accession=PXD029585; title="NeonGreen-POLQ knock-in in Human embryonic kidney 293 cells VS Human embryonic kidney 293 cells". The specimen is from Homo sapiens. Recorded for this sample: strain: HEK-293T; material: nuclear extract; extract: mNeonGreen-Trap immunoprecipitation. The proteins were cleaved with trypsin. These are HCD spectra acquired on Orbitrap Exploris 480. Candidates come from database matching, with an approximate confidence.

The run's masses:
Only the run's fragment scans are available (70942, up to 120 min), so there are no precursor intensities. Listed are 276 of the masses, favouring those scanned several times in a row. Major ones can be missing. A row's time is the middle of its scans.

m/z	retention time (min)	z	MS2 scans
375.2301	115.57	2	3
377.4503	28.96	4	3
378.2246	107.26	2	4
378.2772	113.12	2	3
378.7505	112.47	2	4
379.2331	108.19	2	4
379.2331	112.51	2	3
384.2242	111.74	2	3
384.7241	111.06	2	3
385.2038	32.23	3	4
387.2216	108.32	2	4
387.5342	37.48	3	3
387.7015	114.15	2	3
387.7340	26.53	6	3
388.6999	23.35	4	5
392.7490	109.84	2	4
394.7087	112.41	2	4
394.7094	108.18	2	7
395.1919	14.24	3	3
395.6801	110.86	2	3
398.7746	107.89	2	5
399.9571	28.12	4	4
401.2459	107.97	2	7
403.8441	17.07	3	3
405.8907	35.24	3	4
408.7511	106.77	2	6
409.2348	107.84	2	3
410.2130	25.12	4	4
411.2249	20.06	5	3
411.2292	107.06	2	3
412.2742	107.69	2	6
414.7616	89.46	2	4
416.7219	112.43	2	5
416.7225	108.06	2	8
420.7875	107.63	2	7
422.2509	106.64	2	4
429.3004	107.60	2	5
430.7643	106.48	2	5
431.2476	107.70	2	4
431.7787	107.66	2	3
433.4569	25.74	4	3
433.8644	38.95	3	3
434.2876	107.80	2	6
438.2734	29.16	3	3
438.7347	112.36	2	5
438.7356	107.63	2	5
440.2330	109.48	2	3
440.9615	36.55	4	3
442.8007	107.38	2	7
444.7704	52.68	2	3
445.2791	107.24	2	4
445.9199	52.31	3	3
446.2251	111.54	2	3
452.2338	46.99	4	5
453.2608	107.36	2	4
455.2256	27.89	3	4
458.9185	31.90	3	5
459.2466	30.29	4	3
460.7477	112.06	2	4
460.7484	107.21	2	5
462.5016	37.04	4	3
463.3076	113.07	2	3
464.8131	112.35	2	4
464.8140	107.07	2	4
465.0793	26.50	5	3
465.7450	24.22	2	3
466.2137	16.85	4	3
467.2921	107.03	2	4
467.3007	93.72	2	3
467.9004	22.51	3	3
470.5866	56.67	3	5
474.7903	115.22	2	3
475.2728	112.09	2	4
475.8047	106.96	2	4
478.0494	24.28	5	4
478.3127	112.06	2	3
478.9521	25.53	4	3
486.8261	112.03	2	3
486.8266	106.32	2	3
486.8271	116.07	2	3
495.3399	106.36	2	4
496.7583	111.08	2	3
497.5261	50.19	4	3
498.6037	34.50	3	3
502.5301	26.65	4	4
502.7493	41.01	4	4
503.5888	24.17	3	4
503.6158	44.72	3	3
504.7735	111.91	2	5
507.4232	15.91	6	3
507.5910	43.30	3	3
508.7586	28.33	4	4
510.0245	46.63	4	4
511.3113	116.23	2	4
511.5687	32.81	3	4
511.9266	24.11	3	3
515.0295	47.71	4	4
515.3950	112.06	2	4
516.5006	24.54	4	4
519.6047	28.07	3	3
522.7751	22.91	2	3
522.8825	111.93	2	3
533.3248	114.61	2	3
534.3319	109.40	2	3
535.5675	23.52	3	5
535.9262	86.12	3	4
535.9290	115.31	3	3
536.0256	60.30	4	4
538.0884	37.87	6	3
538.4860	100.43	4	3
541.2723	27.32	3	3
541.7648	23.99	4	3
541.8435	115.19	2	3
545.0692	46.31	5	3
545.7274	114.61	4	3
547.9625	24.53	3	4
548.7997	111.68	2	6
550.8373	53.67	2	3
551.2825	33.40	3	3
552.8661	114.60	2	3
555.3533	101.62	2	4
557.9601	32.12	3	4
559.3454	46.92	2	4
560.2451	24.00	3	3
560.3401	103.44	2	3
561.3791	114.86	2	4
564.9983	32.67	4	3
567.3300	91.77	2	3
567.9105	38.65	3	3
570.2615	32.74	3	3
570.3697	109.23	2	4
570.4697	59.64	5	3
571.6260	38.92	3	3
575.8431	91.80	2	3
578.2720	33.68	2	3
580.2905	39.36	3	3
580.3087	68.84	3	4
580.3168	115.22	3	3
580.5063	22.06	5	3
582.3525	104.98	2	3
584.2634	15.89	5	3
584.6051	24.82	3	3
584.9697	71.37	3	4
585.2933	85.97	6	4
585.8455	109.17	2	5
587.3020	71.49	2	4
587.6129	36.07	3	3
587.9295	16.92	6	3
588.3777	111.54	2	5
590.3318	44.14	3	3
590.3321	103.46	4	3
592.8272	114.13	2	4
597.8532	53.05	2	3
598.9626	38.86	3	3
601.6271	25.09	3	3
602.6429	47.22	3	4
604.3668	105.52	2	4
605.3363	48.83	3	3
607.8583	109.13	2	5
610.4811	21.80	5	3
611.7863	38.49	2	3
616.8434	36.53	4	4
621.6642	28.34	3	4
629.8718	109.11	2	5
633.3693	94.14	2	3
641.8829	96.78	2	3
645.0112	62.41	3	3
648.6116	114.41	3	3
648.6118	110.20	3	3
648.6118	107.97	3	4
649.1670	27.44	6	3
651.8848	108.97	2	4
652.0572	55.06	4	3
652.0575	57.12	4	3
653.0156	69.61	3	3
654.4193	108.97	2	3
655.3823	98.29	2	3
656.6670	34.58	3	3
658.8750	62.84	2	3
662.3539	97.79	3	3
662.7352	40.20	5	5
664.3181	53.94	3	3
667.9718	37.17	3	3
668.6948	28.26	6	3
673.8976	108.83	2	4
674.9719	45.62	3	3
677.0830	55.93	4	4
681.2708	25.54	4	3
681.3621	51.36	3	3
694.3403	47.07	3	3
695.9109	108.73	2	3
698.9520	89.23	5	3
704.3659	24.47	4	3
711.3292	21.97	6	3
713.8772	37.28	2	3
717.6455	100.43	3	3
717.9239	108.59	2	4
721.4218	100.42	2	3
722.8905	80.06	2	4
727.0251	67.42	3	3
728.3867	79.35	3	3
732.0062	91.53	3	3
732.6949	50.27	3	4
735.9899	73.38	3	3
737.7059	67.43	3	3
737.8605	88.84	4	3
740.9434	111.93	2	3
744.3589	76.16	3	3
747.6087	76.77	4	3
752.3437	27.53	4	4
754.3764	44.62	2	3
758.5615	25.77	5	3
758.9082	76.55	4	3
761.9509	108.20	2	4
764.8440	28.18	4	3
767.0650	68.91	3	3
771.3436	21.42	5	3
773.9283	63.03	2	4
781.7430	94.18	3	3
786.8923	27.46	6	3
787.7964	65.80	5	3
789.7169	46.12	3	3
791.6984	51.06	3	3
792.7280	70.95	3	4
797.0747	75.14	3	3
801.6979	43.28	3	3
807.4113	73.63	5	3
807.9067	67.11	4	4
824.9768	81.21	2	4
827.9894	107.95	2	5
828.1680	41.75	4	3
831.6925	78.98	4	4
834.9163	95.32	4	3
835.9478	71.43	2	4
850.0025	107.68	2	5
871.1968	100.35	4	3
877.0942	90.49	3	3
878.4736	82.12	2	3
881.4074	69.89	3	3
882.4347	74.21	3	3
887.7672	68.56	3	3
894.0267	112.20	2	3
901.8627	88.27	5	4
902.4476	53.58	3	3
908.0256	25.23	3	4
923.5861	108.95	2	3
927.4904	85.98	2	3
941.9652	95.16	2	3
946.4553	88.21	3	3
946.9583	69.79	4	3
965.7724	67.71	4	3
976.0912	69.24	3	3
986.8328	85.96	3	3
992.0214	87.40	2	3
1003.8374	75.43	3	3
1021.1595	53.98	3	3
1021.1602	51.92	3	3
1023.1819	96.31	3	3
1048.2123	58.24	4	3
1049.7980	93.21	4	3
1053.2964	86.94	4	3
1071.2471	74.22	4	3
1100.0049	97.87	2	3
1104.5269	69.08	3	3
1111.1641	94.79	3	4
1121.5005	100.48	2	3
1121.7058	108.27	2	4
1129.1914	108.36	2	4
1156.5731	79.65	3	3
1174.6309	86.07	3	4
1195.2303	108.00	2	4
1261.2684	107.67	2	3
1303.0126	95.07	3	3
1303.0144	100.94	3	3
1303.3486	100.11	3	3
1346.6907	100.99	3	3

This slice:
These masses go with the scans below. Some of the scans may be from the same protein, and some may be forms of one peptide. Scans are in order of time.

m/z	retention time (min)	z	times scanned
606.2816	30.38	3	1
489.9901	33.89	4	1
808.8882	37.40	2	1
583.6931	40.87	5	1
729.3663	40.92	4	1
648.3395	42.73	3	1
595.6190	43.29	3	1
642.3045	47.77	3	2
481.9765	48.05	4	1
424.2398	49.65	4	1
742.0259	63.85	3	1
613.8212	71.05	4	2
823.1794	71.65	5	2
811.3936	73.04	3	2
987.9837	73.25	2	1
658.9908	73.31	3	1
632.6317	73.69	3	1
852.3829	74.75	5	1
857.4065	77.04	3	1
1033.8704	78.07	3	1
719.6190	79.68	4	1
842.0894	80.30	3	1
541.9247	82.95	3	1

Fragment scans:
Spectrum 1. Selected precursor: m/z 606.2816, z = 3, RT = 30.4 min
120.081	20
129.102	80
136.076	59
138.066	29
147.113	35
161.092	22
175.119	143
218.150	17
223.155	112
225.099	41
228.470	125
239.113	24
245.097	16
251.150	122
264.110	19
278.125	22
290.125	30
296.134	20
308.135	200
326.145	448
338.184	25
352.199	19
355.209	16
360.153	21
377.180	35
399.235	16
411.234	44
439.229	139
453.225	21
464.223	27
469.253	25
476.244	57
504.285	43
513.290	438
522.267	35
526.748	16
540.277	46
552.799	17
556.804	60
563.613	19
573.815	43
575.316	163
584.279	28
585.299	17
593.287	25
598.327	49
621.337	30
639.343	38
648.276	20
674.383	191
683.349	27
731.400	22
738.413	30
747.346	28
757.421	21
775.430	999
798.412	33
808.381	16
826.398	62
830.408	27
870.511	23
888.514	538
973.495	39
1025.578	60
Peak identities: 175.119 is y1, 648.276 is y5, 747.346 is y6, 399.235 is b3, 826.398 is b8, 355.209 is y3-CH4SO, 469.253 is y4-CH4SO, 584.279 is y5-CH4SO, 683.349 is y6-CH4SO, 453.225 is b9-H2O++, 526.748 is b10-H2O++, 798.412 is a8
Peptide call: IERPGEGSPM(+15.99)VDNPM(+15.99)R
Conf.: highly likely, 90%

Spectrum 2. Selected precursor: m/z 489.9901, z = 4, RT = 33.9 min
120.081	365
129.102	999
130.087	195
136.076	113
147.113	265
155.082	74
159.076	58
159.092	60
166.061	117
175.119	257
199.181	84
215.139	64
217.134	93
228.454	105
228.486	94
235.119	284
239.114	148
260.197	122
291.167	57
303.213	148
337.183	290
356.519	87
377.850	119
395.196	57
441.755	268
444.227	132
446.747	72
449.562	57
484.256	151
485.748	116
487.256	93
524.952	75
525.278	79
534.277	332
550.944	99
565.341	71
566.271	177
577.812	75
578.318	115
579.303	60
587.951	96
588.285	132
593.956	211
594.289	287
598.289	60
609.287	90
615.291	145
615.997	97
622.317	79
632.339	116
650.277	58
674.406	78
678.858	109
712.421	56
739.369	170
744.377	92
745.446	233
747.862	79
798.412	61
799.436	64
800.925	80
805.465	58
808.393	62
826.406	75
Peak identities: 175.119 is y1, 337.183 is y5++, 444.227 is y7++, 566.271 is y9++, 377.850 is y9+++, 615.291 is y16+++, 739.369 is b7, 826.406 is b8, 534.277 is y9-CH4SO++, 808.393 is b8-H2O, 215.139 is a2, 798.412 is a8
Peptide call: IERPGEGSPM(+15.99)VDNPMRR
Conf.: highly likely, 90%

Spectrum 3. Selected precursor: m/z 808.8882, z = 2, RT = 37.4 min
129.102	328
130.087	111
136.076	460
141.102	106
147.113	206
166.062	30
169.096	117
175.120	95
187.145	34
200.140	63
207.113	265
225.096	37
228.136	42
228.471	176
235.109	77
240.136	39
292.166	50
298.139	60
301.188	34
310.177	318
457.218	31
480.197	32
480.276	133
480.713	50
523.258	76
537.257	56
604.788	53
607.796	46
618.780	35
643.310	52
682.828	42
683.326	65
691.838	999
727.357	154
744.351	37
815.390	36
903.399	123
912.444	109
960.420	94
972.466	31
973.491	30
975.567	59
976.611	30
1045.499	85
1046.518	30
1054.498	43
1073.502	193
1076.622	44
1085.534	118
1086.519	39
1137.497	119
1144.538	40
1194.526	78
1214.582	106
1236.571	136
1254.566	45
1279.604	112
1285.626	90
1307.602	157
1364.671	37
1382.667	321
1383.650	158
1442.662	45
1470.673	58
Peak identities: 147.113 is y1, 310.177 is y2, 480.276 is y4, 1085.534 is y9, 1214.582 is y10, 607.796 is y10++, 1285.626 is y11, 643.310 is y11++, 1382.667 is y12, 691.838 is y12++, 727.357 is y13++, 235.109 is b2, 1137.497 is b10, 1194.526 is b11, 1307.602 is b12, 1470.673 is b13, 129.102 is y1-H2O, 130.087 is y1-NH3, 292.166 is y2-H2O, 1364.671 is y12-H2O, 682.828 is y12-H2O++, 683.326 is y12-NH3++, 207.113 is a2, 1279.604 is a12, 1442.662 is a13, 141.102 is internal AP-CO, 169.096 is internal AP, 240.136 is internal APA, 298.139 is internal PAE, 457.218 is internal EGNR, 136.076 is imm. Y
Peptide call: YAPAEGNRYDGIYK
Conf.: almost certain, 99%

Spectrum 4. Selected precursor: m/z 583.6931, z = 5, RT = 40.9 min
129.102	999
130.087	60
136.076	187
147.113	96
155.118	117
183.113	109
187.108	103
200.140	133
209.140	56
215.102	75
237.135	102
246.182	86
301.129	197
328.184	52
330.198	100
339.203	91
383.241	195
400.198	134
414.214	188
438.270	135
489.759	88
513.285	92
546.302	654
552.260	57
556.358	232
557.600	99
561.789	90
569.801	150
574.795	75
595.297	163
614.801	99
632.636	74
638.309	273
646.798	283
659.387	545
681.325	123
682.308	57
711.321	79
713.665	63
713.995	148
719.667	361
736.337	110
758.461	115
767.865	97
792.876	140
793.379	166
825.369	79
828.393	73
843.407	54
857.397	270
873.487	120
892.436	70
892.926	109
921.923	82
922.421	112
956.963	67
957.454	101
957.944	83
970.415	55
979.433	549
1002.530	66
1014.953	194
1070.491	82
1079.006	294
Peak identities: 147.113 is y1, 246.182 is y2, 383.241 is y3, 546.302 is y4, 659.387 is y5, 330.198 is y5++, 758.461 is y6, 873.487 is y7, 1002.530 is y8, 200.140 is b2, 328.184 is b6++, 557.600 is b16+++, 892.436 is b17++, 595.297 is b17+++, 956.963 is b18++, 638.309 is b18+++, 681.325 is b19+++, 1079.006 is b20++, 719.667 is b20+++, 129.102 is y1-H2O, 130.087 is y1-NH3, 183.113 is b2-NH3, 1070.491 is b20-NH3++, 187.108 is internal DV-CO, 209.140 is internal HV-CO, 215.102 is internal DV, 237.135 is internal HV, 301.129 is internal YH, 400.198 is internal YHV, 414.214 is internal IYH, 513.285 is internal VIYH, 136.076 is imm. Y
Peptide call: KAPSRDEPCSSTSRPALEEDVIYHVK
Conf.: highly likely, 90%

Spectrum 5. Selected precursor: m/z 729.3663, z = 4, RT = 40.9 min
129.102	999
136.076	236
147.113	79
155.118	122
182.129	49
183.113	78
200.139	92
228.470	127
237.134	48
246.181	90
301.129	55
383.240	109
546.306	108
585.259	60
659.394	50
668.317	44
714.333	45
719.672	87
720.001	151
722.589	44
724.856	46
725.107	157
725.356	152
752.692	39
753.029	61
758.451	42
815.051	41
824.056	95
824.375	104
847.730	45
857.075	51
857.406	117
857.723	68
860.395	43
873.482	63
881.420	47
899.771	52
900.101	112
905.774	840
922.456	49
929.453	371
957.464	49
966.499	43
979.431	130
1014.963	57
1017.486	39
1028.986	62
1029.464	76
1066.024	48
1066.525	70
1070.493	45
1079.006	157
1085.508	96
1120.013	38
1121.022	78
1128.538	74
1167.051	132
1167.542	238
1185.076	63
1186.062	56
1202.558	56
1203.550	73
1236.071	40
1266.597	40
Same neutral mass as scan 4, at another charge and at about the same time. Shared peaks include that scan's b20+++, y1, y2, y3, y4, y5, y6 and y7.
Peak identities: 147.113 is y1, 246.181 is y2, 383.240 is y3, 546.306 is y4, 659.394 is y5, 758.451 is y6, 873.482 is y7, 1017.486 is y18++, 1066.024 is y19++, 905.774 is y24+++, 929.453 is y25+++, 200.139 is b2, 1079.006 is b20++, 719.672 is b20+++, 1128.538 is b21++, 752.692 is b21+++, 1185.076 is b22++, 1266.597 is b23++, 129.102 is y1-H2O, 182.129 is b2-H2O, 183.113 is b2-NH3, 1070.493 is b20-NH3++, 1120.013 is b21-NH3++, 724.856 is precursor-H2O++++, 725.107 is precursor-NH3++++, 237.134 is internal HV, 301.129 is internal YH, 585.259 is internal PSRDE, 136.076 is imm. Y, 720.001 is b20+++ isotope, 725.356 is precursor-NH3++++ isotope, 753.029 is b21+++ isotope, 1066.525 is y19++ isotope
Peptide call: KAPSRDEPCSSTSRPALEEDVIYHVK
Conf.: highly likely, 90%

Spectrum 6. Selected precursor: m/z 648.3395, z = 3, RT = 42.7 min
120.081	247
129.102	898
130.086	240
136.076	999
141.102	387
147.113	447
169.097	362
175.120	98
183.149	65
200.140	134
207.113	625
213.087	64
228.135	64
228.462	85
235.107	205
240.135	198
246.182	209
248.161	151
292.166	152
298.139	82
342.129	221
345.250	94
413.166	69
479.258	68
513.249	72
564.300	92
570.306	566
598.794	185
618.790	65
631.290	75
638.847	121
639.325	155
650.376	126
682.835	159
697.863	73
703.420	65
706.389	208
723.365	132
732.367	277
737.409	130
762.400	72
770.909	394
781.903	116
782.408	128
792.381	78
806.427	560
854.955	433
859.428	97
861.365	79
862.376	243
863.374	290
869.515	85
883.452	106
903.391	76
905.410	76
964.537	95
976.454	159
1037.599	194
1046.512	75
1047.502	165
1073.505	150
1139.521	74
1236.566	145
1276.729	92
Relative to scan 3, this peptide measures about 326.23 Da heavier. Recurring here: scan 3's b2 and y1. Shifted by that mass, divided by the ion's charge: scan 3's y10++ to 770.909 (y13++ here), y11++ to 806.427 (y14++ here), y12++ to 854.955 (y15++ here).
Peak identities: 147.113 is y1, 246.182 is y2, 345.250 is y3, 706.389 is y12++, 770.909 is y13++, 806.427 is y14++, 854.955 is y15++, 570.306 is y15+++, 235.107 is b2, 129.102 is y1-H2O, 130.086 is y1-NH3, 762.400 is y13-NH3++, 207.113 is a2, 240.135 is internal APA, 298.139 is internal PAE, 136.076 is imm. Y
Peptide call: YAPAEGNRYDGIYKVVK
Conf.: highly likely, 90%

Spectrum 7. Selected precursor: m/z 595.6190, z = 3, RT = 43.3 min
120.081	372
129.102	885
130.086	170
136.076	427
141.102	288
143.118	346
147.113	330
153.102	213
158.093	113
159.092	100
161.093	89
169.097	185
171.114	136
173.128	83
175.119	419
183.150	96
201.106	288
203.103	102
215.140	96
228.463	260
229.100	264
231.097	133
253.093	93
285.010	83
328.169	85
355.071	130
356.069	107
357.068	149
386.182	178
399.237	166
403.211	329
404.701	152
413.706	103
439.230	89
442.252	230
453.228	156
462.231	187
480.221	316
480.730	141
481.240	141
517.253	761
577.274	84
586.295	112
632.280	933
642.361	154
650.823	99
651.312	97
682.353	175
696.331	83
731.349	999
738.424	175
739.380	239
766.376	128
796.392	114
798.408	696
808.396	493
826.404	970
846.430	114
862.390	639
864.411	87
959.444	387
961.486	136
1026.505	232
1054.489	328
Compared with scan 1, the neutral mass is about 31.99 Da lighter. Shared peaks include scan 1's b3, b8 and y1.
Peak identities: 175.119 is y1, 403.211 is y3, 517.253 is y4, 632.280 is y5, 731.349 is y6, 862.390 is y7, 959.444 is y8, 480.221 is y8++, 399.237 is b3, 682.353 is b6, 739.380 is b7, 826.404 is b8, 413.706 is b8++, 462.231 is b9++, 1054.489 is b10, 158.093 is y1-NH3, 386.182 is y3-NH3, 808.396 is b8-H2O, 404.701 is b8-H2O++, 453.228 is b9-H2O++, 215.140 is a2, 798.408 is a8, 1026.505 is a10, 201.106 is internal PM-CO, 229.100 is internal PM, 328.169 is internal PMV
Peptide call: IERPGEGSPMVDNPMR
Conf.: almost certain, 99%

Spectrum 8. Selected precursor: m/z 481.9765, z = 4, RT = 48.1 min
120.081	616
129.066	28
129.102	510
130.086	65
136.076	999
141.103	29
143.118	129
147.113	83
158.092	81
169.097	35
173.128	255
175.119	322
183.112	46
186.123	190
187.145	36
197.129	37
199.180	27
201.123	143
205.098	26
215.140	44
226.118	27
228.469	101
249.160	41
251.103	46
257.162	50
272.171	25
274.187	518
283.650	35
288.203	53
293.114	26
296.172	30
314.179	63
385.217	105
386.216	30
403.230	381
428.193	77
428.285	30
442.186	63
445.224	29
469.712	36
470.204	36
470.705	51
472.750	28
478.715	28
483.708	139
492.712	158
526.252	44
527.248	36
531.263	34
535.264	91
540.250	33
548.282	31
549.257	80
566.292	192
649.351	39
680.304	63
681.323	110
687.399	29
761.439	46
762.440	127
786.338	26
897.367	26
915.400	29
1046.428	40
Peak identities: 175.119 is y1, 274.187 is y2, 403.230 is y3, 566.292 is y4, 283.650 is y4++, 681.323 is y5, 186.123 is b2, 314.179 is b3, 445.224 is b4, 442.186 is b8++, 492.712 is b9++, 549.257 is b10++, 680.304 is b12++, 158.092 is y1-NH3, 257.162 is y2-NH3, 385.217 is y3-H2O, 548.282 is y4-H2O, 169.097 is b2-NH3, 296.172 is b3-H2O, 428.193 is b4-NH3, 483.708 is b9-H2O++, 540.250 is b10-H2O++, 187.145 is internal TL-CO, 197.129 is internal TL-H2O, 215.140 is internal TL, 293.114 is internal YE, 120.081 is imm. F, 136.076 is imm. Y
Peptide call: GKQMEDGHTLFDYEVR
Conf.: almost certain, 99%

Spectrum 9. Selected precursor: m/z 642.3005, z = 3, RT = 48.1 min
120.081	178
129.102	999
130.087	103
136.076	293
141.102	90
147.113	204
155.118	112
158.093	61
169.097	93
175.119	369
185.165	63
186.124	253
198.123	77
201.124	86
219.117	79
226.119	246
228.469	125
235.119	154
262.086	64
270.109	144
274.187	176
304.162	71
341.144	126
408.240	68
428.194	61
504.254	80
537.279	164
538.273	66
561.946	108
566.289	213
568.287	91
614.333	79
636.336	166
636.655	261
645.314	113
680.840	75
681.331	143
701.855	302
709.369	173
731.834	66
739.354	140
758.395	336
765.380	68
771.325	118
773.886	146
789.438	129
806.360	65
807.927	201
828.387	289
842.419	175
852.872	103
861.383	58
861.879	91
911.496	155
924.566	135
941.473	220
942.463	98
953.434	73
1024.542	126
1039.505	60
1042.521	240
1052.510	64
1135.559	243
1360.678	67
The same neutral mass as scan 8, in a different charge state and at about the same time. The peaks in common include that scan's b2, y1, y2 and y4.
Peak identities: 175.119 is y1, 274.187 is y2, 566.289 is y4, 828.387 is y6, 941.473 is y7, 1042.521 is y8, 806.360 is y13++, 186.124 is b2, 158.093 is y1-NH3, 731.834 is y12-H2O++, 861.383 is y14-H2O++, 861.879 is y14-NH3++, 169.097 is b2-NH3, 428.194 is b4-NH3, 120.081 is imm. F, 136.076 is imm. Y
Peptide call: GKQMEDGHTLFDYEVR
Conf.: almost certain, 99%

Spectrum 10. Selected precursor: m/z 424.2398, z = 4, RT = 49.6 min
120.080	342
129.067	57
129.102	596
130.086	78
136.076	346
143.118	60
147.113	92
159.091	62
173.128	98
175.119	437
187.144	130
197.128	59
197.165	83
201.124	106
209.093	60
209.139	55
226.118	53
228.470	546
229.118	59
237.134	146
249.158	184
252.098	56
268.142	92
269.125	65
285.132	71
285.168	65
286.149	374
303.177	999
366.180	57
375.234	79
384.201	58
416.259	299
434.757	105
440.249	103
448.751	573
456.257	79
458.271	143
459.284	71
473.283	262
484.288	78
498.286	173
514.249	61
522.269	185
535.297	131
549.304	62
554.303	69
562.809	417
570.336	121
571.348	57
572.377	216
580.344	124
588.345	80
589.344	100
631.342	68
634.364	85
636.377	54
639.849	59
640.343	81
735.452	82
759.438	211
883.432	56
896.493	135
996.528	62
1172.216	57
Peak identities: 175.119 is y1, 303.177 is y2, 416.259 is y3, 473.283 is y4, 570.336 is y5, 759.438 is b6, 896.493 is b7, 448.751 is b7++, 498.286 is b8++, 562.809 is b9++, 639.849 is b11++, 285.168 is y2-H2O, 286.149 is y2-NH3, 456.257 is y4-NH3, 201.124 is internal VE-CO, 209.139 is internal HV-CO, 229.118 is internal VE, 237.134 is internal HV, 285.132 is internal FH, 366.180 is internal HVE, 384.201 is internal FHV, 120.080 is imm. F
Peptide call: KIQELFHVEPGLQR
Conf.: almost certain, 99%

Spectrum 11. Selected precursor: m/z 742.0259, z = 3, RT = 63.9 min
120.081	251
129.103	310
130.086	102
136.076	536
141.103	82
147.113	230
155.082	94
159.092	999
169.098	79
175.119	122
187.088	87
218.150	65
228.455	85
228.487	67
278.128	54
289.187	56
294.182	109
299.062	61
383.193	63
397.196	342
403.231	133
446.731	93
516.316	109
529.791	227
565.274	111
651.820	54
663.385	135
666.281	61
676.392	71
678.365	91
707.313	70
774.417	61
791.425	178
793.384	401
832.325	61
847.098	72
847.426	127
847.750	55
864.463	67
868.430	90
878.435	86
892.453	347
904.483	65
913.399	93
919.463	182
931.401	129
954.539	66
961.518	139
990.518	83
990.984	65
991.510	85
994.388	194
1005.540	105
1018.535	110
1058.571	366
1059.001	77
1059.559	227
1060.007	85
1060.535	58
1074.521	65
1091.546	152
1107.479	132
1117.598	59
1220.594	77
Peak identities: 175.119 is y1, 278.128 is y2, 707.313 is y6, 994.388 is y9, 1107.479 is y10, 919.463 is b8, 1018.535 is b9, 1117.598 is b10, 155.082 is b2-H2O, 136.076 is imm. Y
Peptide call: TARELYANVVLGDDSLNDCR
Conf.: highly likely, 90%

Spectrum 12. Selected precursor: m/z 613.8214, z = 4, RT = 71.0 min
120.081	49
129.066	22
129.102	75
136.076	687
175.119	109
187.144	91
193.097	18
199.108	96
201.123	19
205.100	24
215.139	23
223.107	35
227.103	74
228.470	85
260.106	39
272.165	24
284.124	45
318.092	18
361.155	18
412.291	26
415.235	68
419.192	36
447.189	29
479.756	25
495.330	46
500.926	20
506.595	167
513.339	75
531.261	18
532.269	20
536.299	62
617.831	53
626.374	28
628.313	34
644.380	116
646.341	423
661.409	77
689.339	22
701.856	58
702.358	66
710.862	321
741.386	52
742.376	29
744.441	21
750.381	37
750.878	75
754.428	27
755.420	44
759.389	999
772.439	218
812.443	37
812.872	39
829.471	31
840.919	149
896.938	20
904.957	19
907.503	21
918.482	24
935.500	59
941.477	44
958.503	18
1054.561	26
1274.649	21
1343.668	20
Peak identities: 175.119 is y1, 829.471 is y7, 415.235 is y7++, 958.503 is y8, 479.756 is y8++, 536.299 is y9++, 617.831 is y10++, 646.341 is y11++, 710.862 is y12++, 759.389 is y13++, 506.595 is y13+++, 840.919 is y14++, 904.957 is y15++, 412.291 is b4, 513.339 is b5, 644.380 is b6, 772.439 is b7, 935.500 is b8, 628.313 is y5-NH3, 812.443 is y7-NH3, 941.477 is y8-NH3, 1054.561 is y9-NH3, 1274.649 is y11-NH3, 701.856 is y12-H2O++, 750.381 is y13-H2O++, 750.878 is y13-NH3++, 495.330 is b5-H2O, 626.374 is b6-H2O, 754.428 is b7-H2O, 918.482 is b8-NH3, 744.441 is a7, 907.503 is a8, 187.144 is internal LT-CO, 199.108 is internal PE-CO, 215.139 is internal LT, 227.103 is internal PE, 260.106 is internal MQ, 284.124 is internal PEG, 361.155 is internal TMQ, 447.189 is internal YPEG, 136.076 is imm. Y, 702.358 is y12-H2O++ isotope
Peptide call: KLGLTMQYPEGYLEALANRER
Conf.: almost certain, 99%

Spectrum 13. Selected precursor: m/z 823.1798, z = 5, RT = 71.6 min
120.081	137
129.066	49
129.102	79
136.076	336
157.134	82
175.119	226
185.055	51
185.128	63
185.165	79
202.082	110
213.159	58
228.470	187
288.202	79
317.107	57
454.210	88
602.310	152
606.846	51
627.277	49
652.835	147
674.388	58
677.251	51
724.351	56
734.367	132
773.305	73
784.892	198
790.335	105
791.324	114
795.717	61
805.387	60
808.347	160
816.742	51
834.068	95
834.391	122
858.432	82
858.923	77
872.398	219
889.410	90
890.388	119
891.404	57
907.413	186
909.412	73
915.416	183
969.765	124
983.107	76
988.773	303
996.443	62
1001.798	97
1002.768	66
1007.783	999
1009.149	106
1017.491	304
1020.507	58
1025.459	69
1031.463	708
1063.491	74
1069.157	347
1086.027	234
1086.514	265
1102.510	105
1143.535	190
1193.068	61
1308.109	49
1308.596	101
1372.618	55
Peak identities: 175.119 is y1, 674.388 is y6, 602.310 is y12++, 652.835 is y13++, 734.367 is y14++, 784.892 is y15++, 858.432 is y16++, 1017.491 is y19++, 1086.027 is y20++, 724.351 is y20+++, 1143.535 is y21++, 1193.068 is y22++, 795.717 is y22+++, 1308.109 is y24++, 872.398 is y24+++, 1372.618 is y25++, 915.416 is y25+++, 969.765 is y26+++, 988.773 is y27+++, 1007.783 is y28+++, 1031.463 is y29+++, 1069.157 is y30+++, 202.082 is b2, 317.107 is b3, 808.347 is b8, 907.413 is b9, 1020.507 is b10, 185.055 is b2-NH3, 677.251 is b7-H2O, 790.335 is b8-H2O, 791.324 is b8-NH3, 889.410 is b9-H2O, 890.388 is b9-NH3, 129.066 is internal GA, 157.134 is internal LA-CO, 185.128 is internal LA, 185.165 is internal LV-CO, 213.159 is internal LV, 120.081 is imm. F, 136.076 is imm. Y
Peptide call: SNDGAYSLVLAGGYEDDVDHGNFFTYTGSGGRDLSGNKR
Conf.: almost certain, 99%

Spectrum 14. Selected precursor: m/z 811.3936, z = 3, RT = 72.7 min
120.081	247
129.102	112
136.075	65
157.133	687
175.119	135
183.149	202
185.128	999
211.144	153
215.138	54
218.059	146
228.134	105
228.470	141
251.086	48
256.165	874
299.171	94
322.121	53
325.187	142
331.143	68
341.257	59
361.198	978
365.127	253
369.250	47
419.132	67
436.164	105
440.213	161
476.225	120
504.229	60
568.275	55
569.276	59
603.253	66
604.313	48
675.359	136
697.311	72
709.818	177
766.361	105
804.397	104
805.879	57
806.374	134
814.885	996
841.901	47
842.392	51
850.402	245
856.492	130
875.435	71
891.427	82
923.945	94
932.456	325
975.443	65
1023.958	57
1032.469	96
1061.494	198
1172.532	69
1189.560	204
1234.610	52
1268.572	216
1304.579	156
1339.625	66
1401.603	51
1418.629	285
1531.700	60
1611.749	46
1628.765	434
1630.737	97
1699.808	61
Peak identities: 175.119 is y1, 361.198 is y2, 476.225 is y3, 604.313 is y4, 675.359 is y5, 875.435 is y7, 932.456 is y8, 1061.494 is y9, 1189.560 is y10, 1304.579 is y11, 1418.629 is y12, 709.818 is y12++, 1531.700 is y13, 766.361 is y13++, 814.885 is y14++, 1699.808 is y15, 850.402 is y15++, 923.945 is y16++, 975.443 is y17++, 1032.469 is y18++, 185.128 is b2, 256.165 is b3, 369.250 is b4, 804.397 is b8, 1628.765 is b16, 1172.532 is y10-NH3, 1401.603 is y12-NH3, 805.879 is y14-H2O++, 806.374 is y14-NH3++, 841.901 is y15-NH3++, 1023.958 is y18-NH3++, 569.276 is b6-NH3, 1611.749 is b16-NH3, 157.133 is a2, 341.257 is a4, 183.149 is internal PI-CO, 211.144 is internal PI, 218.059 is internal NC, 228.134 is internal LN, 251.086 is internal CF, 299.171 is internal ALN, 322.121 is internal CFA, 325.187 is internal PIN, 331.143 is internal LNC, 365.127 is internal NCF, 436.164 is internal NCFA, 440.213 is internal PIND, 568.275 is internal PINDQ, 697.311 is internal PINDQE, 120.081 is imm. F
Peptide call: ALALNCFAPINDQEGAEAKDWR
Conf.: almost certain, 99%

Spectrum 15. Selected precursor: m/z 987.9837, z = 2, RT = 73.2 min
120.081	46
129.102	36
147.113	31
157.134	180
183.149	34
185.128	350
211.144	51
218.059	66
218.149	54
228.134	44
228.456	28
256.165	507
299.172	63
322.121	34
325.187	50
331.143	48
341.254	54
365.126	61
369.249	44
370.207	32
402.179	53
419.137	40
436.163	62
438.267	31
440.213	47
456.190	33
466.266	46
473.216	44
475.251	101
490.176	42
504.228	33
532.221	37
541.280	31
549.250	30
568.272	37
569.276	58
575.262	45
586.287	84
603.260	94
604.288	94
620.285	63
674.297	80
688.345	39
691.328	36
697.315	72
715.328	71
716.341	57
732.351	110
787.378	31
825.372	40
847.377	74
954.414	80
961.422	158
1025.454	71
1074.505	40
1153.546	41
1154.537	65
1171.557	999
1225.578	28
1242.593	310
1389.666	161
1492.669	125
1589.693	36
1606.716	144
Against scan 14, the neutral mass is about 457.21 Da lighter. Shared peaks include scan 14's b2, b3 and b4. Shifted by that mass: scan 14's y4 to 147.113 (y1 here), y5 to 218.149 (y2 here), y8 to 475.251 (y5 here), y9 to 604.288 (y6 here), y10 to 732.351 (y7 here).
Peak identities: 147.113 is y1, 218.149 is y2, 475.251 is y5, 604.288 is y6, 732.351 is y7, 847.377 is y8, 961.422 is y9, 1074.505 is y10, 1171.557 is y11, 586.287 is y11++, 1242.593 is y12, 1389.666 is y13, 1492.669 is y14, 1606.716 is y15, 185.128 is b2, 256.165 is b3, 369.249 is b4, 129.102 is y1-H2O, 715.328 is y7-NH3, 1153.546 is y11-H2O, 1154.537 is y11-NH3, 1225.578 is y12-NH3, 1589.693 is y15-NH3, 466.266 is b5-NH3, 569.276 is b6-NH3, 716.341 is b7-NH3, 787.378 is b8-NH3, 157.134 is a2, 341.254 is a4, 183.149 is internal PI-CO, 211.144 is internal PI, 218.059 is internal NC, 228.134 is internal LN, 299.172 is internal ALN, 322.121 is internal CFA, 325.187 is internal PIN, 331.143 is internal LNC, 365.126 is internal NCF, 402.179 is internal ALNC, 436.163 is internal NCFA, 440.213 is internal PIND, 568.272 is internal PINDQ, 697.315 is internal PINDQE, 120.081 is imm. F
Peptide call: ALALNCFAPINDQEGAEAK
Conf.: almost certain, 99%

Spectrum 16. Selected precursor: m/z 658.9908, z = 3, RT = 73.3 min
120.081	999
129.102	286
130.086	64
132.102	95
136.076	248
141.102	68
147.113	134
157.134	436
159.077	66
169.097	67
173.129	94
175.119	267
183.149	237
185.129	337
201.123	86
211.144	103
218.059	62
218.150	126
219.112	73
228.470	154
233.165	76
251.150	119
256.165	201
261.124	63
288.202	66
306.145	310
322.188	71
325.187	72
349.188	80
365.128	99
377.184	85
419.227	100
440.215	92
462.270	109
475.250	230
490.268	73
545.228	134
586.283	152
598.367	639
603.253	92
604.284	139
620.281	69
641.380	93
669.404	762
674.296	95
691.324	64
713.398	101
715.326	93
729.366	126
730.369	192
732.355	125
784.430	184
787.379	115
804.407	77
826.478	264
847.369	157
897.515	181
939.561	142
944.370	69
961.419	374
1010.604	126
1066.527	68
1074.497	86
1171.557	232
Same neutral mass as scan 15, at another charge and at about the same time. Shared peaks include scan 15's y2, y5, y7, y8, y9, y10, y11 and y11++.
Peak identities: 147.113 is y1, 218.150 is y2, 475.250 is y5, 732.355 is y7, 847.369 is y8, 961.419 is y9, 1074.497 is y10, 1171.557 is y11, 586.283 is y11++, 185.129 is b2, 256.165 is b3, 804.407 is b8, 129.102 is y1-H2O, 130.086 is y1-NH3, 201.123 is y2-NH3, 715.326 is y7-NH3, 787.379 is b8-NH3, 157.134 is a2, 325.187 is internal PIN, 365.128 is internal NCF, 440.215 is internal PIND, 120.081 is imm. F
Peptide call: ALALNCFAPINDQEGAEAK
Conf.: almost certain, 99%

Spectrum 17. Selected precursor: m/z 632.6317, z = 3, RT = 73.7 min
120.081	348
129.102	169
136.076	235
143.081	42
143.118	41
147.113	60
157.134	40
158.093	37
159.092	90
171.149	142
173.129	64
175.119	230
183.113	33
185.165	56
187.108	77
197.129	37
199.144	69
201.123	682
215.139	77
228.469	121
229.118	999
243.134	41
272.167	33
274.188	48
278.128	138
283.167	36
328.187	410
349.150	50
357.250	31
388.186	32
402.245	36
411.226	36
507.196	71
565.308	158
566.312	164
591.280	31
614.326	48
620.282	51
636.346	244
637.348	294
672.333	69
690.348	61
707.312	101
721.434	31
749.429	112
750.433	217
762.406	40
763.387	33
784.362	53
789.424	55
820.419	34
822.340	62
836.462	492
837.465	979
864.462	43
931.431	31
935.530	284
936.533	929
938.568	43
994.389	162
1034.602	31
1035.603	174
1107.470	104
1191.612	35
Compared with scan 11, the neutral mass is about 328.18 Da lighter. Shared peaks include scan 11's y1, y2, y6, y9 and y10. Shifted by that mass: that scan's b8 to 591.280 (b5 here), b9 to 690.348 (b6 here), b10 to 789.424 (b7 here).
Peak identities: 175.119 is y1, 278.128 is y2, 507.196 is y4, 620.282 is y5, 707.312 is y6, 822.340 is y7, 994.389 is y9, 1107.470 is y10, 243.134 is b2, 591.280 is b5, 690.348 is b6, 789.424 is b7, 158.093 is y1-NH3, 388.186 is b3-H2O, 672.333 is b6-H2O, 215.139 is a2, 136.076 is imm. Y
Peptide call: ELYANVVLGDDSLNDCR
Conf.: almost certain, 99%

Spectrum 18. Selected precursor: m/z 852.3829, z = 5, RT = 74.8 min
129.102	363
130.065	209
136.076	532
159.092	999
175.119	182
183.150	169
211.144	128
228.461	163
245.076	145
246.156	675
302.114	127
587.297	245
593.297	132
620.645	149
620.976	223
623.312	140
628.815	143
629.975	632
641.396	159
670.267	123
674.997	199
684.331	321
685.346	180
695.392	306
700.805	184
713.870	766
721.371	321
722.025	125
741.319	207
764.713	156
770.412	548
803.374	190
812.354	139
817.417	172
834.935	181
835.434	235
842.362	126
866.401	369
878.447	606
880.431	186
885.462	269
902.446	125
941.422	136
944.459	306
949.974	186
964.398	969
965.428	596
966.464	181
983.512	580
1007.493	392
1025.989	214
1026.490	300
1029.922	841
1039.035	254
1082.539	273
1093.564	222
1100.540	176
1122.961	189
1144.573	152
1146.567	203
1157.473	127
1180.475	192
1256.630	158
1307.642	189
Peak identities: 175.119 is y1, 246.156 is y2, 623.312 is y5, 866.401 is y7, 1093.564 is y9, 1256.630 is y10, 628.815 is y10++, 713.870 is y12++, 770.412 is y13++, 834.935 is y14++, 885.462 is y15++, 949.974 is y16++, 1007.493 is y17++, 1100.540 is y18++, 741.319 is b8, 812.354 is b9, 1157.473 is b12, 700.805 is b14++, 842.362 is b17++, 964.398 is b19++, 1029.922 is b20++, 1122.961 is b21++, 1180.475 is b22++, 245.076 is internal DE, 302.114 is internal WD, 136.076 is imm. Y, 159.092 is imm. W, 835.434 is y14++ isotope
Peptide call: SSTHGEAAAETDSRPADEDMWDETELGLYKVNEYVDAR
Conf.: almost certain, 99%
Likely interfering peptide: LRVDFADTEHRYQQQYLQPLPLTHYELVTDAFGHR, 5+, precursor 852.23. Ions: 803.374 is y7, 817.417 is b7, 902.446 is y8, 1144.573 is y10, 1307.642 is y11

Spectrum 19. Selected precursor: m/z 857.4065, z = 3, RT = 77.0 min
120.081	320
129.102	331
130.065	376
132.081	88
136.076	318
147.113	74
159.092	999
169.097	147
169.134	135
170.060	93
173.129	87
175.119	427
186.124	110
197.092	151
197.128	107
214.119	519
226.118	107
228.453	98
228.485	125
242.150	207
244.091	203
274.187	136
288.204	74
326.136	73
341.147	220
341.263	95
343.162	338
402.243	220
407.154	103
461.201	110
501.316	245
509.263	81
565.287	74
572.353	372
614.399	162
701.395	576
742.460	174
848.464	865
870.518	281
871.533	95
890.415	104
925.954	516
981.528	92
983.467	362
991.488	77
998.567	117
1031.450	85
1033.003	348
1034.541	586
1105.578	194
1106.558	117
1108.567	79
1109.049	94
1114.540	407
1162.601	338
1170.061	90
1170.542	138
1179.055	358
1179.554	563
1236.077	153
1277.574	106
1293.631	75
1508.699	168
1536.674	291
Peak identities: 175.119 is y1, 274.187 is y2, 501.316 is y4, 572.353 is y5, 701.395 is y6, 848.464 is y7, 1034.541 is y8, 1105.578 is y9, 1162.601 is y10, 925.954 is y16++, 983.467 is y17++, 1033.003 is y18++, 1114.540 is y19++, 1179.055 is y20++, 1236.077 is y21++, 214.119 is b2, 343.162 is b3, 1277.574 is b11, 1536.674 is b14, 509.263 is y8-NH3++, 1170.542 is y20-NH3++, 197.092 is b2-NH3, 326.136 is b3-NH3, 186.124 is a2, 244.091 is internal NE, 407.154 is internal NEY, 120.081 is imm. F, 136.076 is imm. Y, 159.092 is imm. W, 1179.554 is y20++ isotope
Peptide call: VNEYVDARDTNMGAWFEAQVVR
Conf.: almost certain, 99%

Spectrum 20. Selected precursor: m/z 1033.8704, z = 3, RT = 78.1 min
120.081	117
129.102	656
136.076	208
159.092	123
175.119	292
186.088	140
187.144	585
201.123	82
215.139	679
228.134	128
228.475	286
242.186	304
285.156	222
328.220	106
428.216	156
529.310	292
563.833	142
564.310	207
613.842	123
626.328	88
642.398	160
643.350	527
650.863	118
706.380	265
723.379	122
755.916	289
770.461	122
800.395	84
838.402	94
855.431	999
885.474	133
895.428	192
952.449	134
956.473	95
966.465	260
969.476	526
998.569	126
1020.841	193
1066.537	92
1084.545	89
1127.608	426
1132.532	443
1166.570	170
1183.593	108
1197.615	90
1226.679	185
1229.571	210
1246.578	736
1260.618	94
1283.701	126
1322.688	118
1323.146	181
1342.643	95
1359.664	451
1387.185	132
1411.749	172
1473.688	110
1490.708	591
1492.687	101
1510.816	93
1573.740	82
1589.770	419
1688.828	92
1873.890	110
Peak identities: 175.119 is y1, 529.310 is y4, 643.350 is y5, 855.431 is y7, 428.216 is y7++, 969.476 is y8, 1132.532 is y9, 1246.578 is y10, 1359.664 is y11, 1490.708 is y12, 1589.770 is y13, 1688.828 is y14, 215.139 is b2, 328.220 is b3, 642.398 is b5, 770.461 is b6, 885.474 is b7, 998.569 is b8, 1127.608 is b9, 564.310 is b9++, 1226.679 is b10, 613.842 is b10++, 1283.701 is b11, 1411.749 is b12, 706.380 is b12++, 1510.816 is b13, 755.916 is b13++, 626.328 is y5-NH3, 838.402 is y7-NH3, 952.449 is y8-NH3, 1229.571 is y10-NH3, 1342.643 is y11-NH3, 1473.688 is y12-NH3, 187.144 is a2, 186.088 is internal GQ, 228.134 is internal QV, 242.186 is internal IK, 285.156 is internal VGQ, 136.076 is imm. Y, 159.092 is imm. W
Peptide call: TIIKWQDLEVGQVVMLNYNPDNPKER
Conf.: almost certain, 99%

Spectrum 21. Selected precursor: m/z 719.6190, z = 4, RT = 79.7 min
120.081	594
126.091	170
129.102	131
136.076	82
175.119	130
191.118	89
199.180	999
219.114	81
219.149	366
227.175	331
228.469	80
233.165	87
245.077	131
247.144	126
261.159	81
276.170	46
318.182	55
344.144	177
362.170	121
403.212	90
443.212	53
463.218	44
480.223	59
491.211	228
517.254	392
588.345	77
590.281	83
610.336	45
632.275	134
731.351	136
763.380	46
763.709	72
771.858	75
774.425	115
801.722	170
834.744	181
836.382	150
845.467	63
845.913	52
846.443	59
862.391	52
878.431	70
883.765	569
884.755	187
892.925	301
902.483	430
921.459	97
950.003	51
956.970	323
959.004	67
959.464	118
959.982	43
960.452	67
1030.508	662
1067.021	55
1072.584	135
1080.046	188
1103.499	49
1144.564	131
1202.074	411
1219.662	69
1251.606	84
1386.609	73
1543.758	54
Compared with scan 7, this peptide measures about 1090.61 Da heavier. Recurring here: scan 7's y1, y3, y4, y5, y6, y7 and y8++. Shifted by that mass, divided by the ion's charge: that scan's b8++ to 959.004 (b17++ here).
Peak identities: 175.119 is y1, 403.212 is y3, 517.254 is y4, 632.275 is y5, 731.351 is y6, 862.391 is y7, 480.223 is y8++, 1103.499 is y10, 1386.609 is y13, 771.858 is y14++, 836.382 is y15++, 892.925 is y16++, 956.970 is y17++, 1030.508 is y18++, 1080.046 is y19++, 1144.564 is y20++, 763.380 is y20+++, 1202.074 is y21++, 801.722 is y21+++, 1251.606 is y22++, 834.744 is y22+++, 883.765 is y23+++, 921.459 is y24+++, 227.175 is b2, 588.345 is b5, 959.004 is b17++, 950.003 is b17-H2O++, 199.180 is a2, 219.149 is internal FV-CO, 233.165 is internal IF-CO, 245.077 is internal DE, 247.144 is internal FV, 261.159 is internal IF, 276.170 is internal FK, 344.144 is internal VDE, 362.170 is internal FVD, 443.212 is internal VDEV, 491.211 is internal FVDE, 120.081 is imm. F, 763.709 is y20+++ isotope
Peptide call: IIFVDEVFKIERPGEGSPMVDNPMR
Conf.: almost certain, 99%

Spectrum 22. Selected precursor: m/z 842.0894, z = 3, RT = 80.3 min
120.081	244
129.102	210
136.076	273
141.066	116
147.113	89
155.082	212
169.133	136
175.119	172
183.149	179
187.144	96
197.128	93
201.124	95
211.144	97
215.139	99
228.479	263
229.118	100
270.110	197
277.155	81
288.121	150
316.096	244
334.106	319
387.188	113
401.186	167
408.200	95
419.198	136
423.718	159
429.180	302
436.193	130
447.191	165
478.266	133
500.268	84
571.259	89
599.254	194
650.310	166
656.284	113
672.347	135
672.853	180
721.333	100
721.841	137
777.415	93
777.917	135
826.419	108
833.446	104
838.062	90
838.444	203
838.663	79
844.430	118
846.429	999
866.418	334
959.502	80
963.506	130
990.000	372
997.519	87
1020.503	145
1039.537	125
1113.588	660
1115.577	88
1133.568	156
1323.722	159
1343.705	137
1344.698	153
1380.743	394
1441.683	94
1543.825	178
Peak identities: 175.119 is y1, 650.310 is y5, 846.429 is y7, 423.718 is y7++, 1113.588 is y10, 1323.722 is y12, 1380.743 is y13, 990.000 is y18++, 1039.537 is y19++, 334.106 is b3, 447.191 is b4, 316.096 is b3-H2O, 429.180 is b4-H2O, 419.198 is a4, 155.082 is internal GP, 169.133 is internal VP-CO, 183.149 is internal PI-CO, 187.144 is internal TI-CO, 197.128 is internal VP, 211.144 is internal PI, 215.139 is internal TI, 436.193 is internal PSNH, 599.254 is internal PSNHY, 136.076 is imm. Y
Peptide call: ECTIVPSNHYGPIPGIPVGTMWR
Conf.: almost certain, 99%

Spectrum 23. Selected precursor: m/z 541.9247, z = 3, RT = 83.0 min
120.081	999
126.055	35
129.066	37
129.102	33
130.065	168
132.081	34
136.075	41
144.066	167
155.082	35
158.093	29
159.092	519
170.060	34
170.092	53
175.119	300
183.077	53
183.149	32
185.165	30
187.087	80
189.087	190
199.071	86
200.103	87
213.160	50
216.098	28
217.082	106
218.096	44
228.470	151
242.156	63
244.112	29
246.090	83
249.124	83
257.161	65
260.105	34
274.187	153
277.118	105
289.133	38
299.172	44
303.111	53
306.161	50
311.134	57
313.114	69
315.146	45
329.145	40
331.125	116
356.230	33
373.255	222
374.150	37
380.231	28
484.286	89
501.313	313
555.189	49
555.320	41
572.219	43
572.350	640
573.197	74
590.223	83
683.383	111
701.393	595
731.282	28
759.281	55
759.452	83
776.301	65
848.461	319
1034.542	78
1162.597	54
Compared with scan 19, the neutral mass is about 946.45 Da lighter. Recurring here: that scan's y1, y2, y4, y5, y6, y7, y8 and y10. Shifted by that mass: that scan's b11 to 331.125 (b3 here), b14 to 590.223 (b6 here).
Peak identities: 175.119 is y1, 274.187 is y2, 373.255 is y3, 501.313 is y4, 572.350 is y5, 701.393 is y6, 848.461 is y7, 1034.542 is y8, 1162.597 is y10, 217.082 is b2, 331.125 is b3, 590.223 is b6, 776.301 is b7, 158.093 is y1-NH3, 257.161 is y2-NH3, 356.230 is y3-NH3, 484.286 is y4-NH3, 555.320 is y5-NH3, 683.383 is y6-H2O, 199.071 is b2-H2O, 313.114 is b3-H2O, 573.197 is b6-NH3, 759.281 is b7-NH3, 189.087 is a2, 129.066 is internal GA, 200.103 is internal AQ, 216.098 is internal TN, 218.096 is internal NM-CO, 246.090 is internal NM, 249.124 is internal FE-CO, 260.105 is internal MGA, 277.118 is internal FE, 299.172 is internal AQV, 303.111 is internal NMG, 311.134 is internal EAQ-H2O, 315.146 is internal GAW, 329.145 is internal EAQ, 374.150 is internal NMGA, 120.081 is imm. F, 159.092 is imm. W
Peptide call: DTNMGAWFEAQVVR
Conf.: almost certain, 99%

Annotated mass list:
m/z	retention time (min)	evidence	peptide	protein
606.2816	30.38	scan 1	IERPGEGSPM(+15.99)VDNPM(+15.99)R	UHRF1
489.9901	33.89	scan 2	IERPGEGSPM(+15.99)VDNPMRR	UHRF1
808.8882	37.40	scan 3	YAPAEGNRYDGIYK	UHRF1
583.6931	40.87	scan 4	KAPSRDEPCSSTSRPALEEDVIYHVK	UHRF1
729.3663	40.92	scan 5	KAPSRDEPCSSTSRPALEEDVIYHVK	UHRF1
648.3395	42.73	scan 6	YAPAEGNRYDGIYKVVK	UHRF1
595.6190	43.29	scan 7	IERPGEGSPMVDNPMR	UHRF1
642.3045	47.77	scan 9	GKQMEDGHTLFDYEVR	UHRF1
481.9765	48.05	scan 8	GKQMEDGHTLFDYEVR	UHRF1
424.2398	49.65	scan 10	KIQELFHVEPGLQR	UHRF1
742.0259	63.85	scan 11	TARELYANVVLGDDSLNDCR	UHRF1
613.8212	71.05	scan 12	KLGLTMQYPEGYLEALANRER	UHRF1
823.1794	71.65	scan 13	SNDGAYSLVLAGGYEDDVDHGNFFTYTGSGGRDLSGNKR	UHRF1
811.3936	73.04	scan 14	ALALNCFAPINDQEGAEAKDWR	UHRF1
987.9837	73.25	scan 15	ALALNCFAPINDQEGAEAK	UHRF1
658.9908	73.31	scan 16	ALALNCFAPINDQEGAEAK	UHRF1
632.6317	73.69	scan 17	ELYANVVLGDDSLNDCR	UHRF1
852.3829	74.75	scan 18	SSTHGEAAAETDSRPADEDMWDETELGLYKVNEYVDAR	UHRF1
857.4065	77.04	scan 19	VNEYVDARDTNMGAWFEAQVVR	UHRF1
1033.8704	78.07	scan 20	TIIKWQDLEVGQVVMLNYNPDNPKER	UHRF1
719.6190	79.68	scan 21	IIFVDEVFKIERPGEGSPMVDNPMR	UHRF1
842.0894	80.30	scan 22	ECTIVPSNHYGPIPGIPVGTMWR	UHRF1
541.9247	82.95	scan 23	DTNMGAWFEAQVVR	UHRF1

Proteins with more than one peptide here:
- Scans 1, 2, 3, 4, 5, 6, 7, 8, 9, 10, 11, 12, 13, 14, 15, 16, 17, 18, 19, 20, 21, 22 and 23: 19 peptides of E3 ubiquitin-protein ligase UHRF1 (UHRF1, Q96T88). These scans cover residues 31-44, 49-64, 107-158, 162-187, 210-235, 251-296, 409-431, 453-491, 507-528, 547-563 and 600-620 of its 793 residues.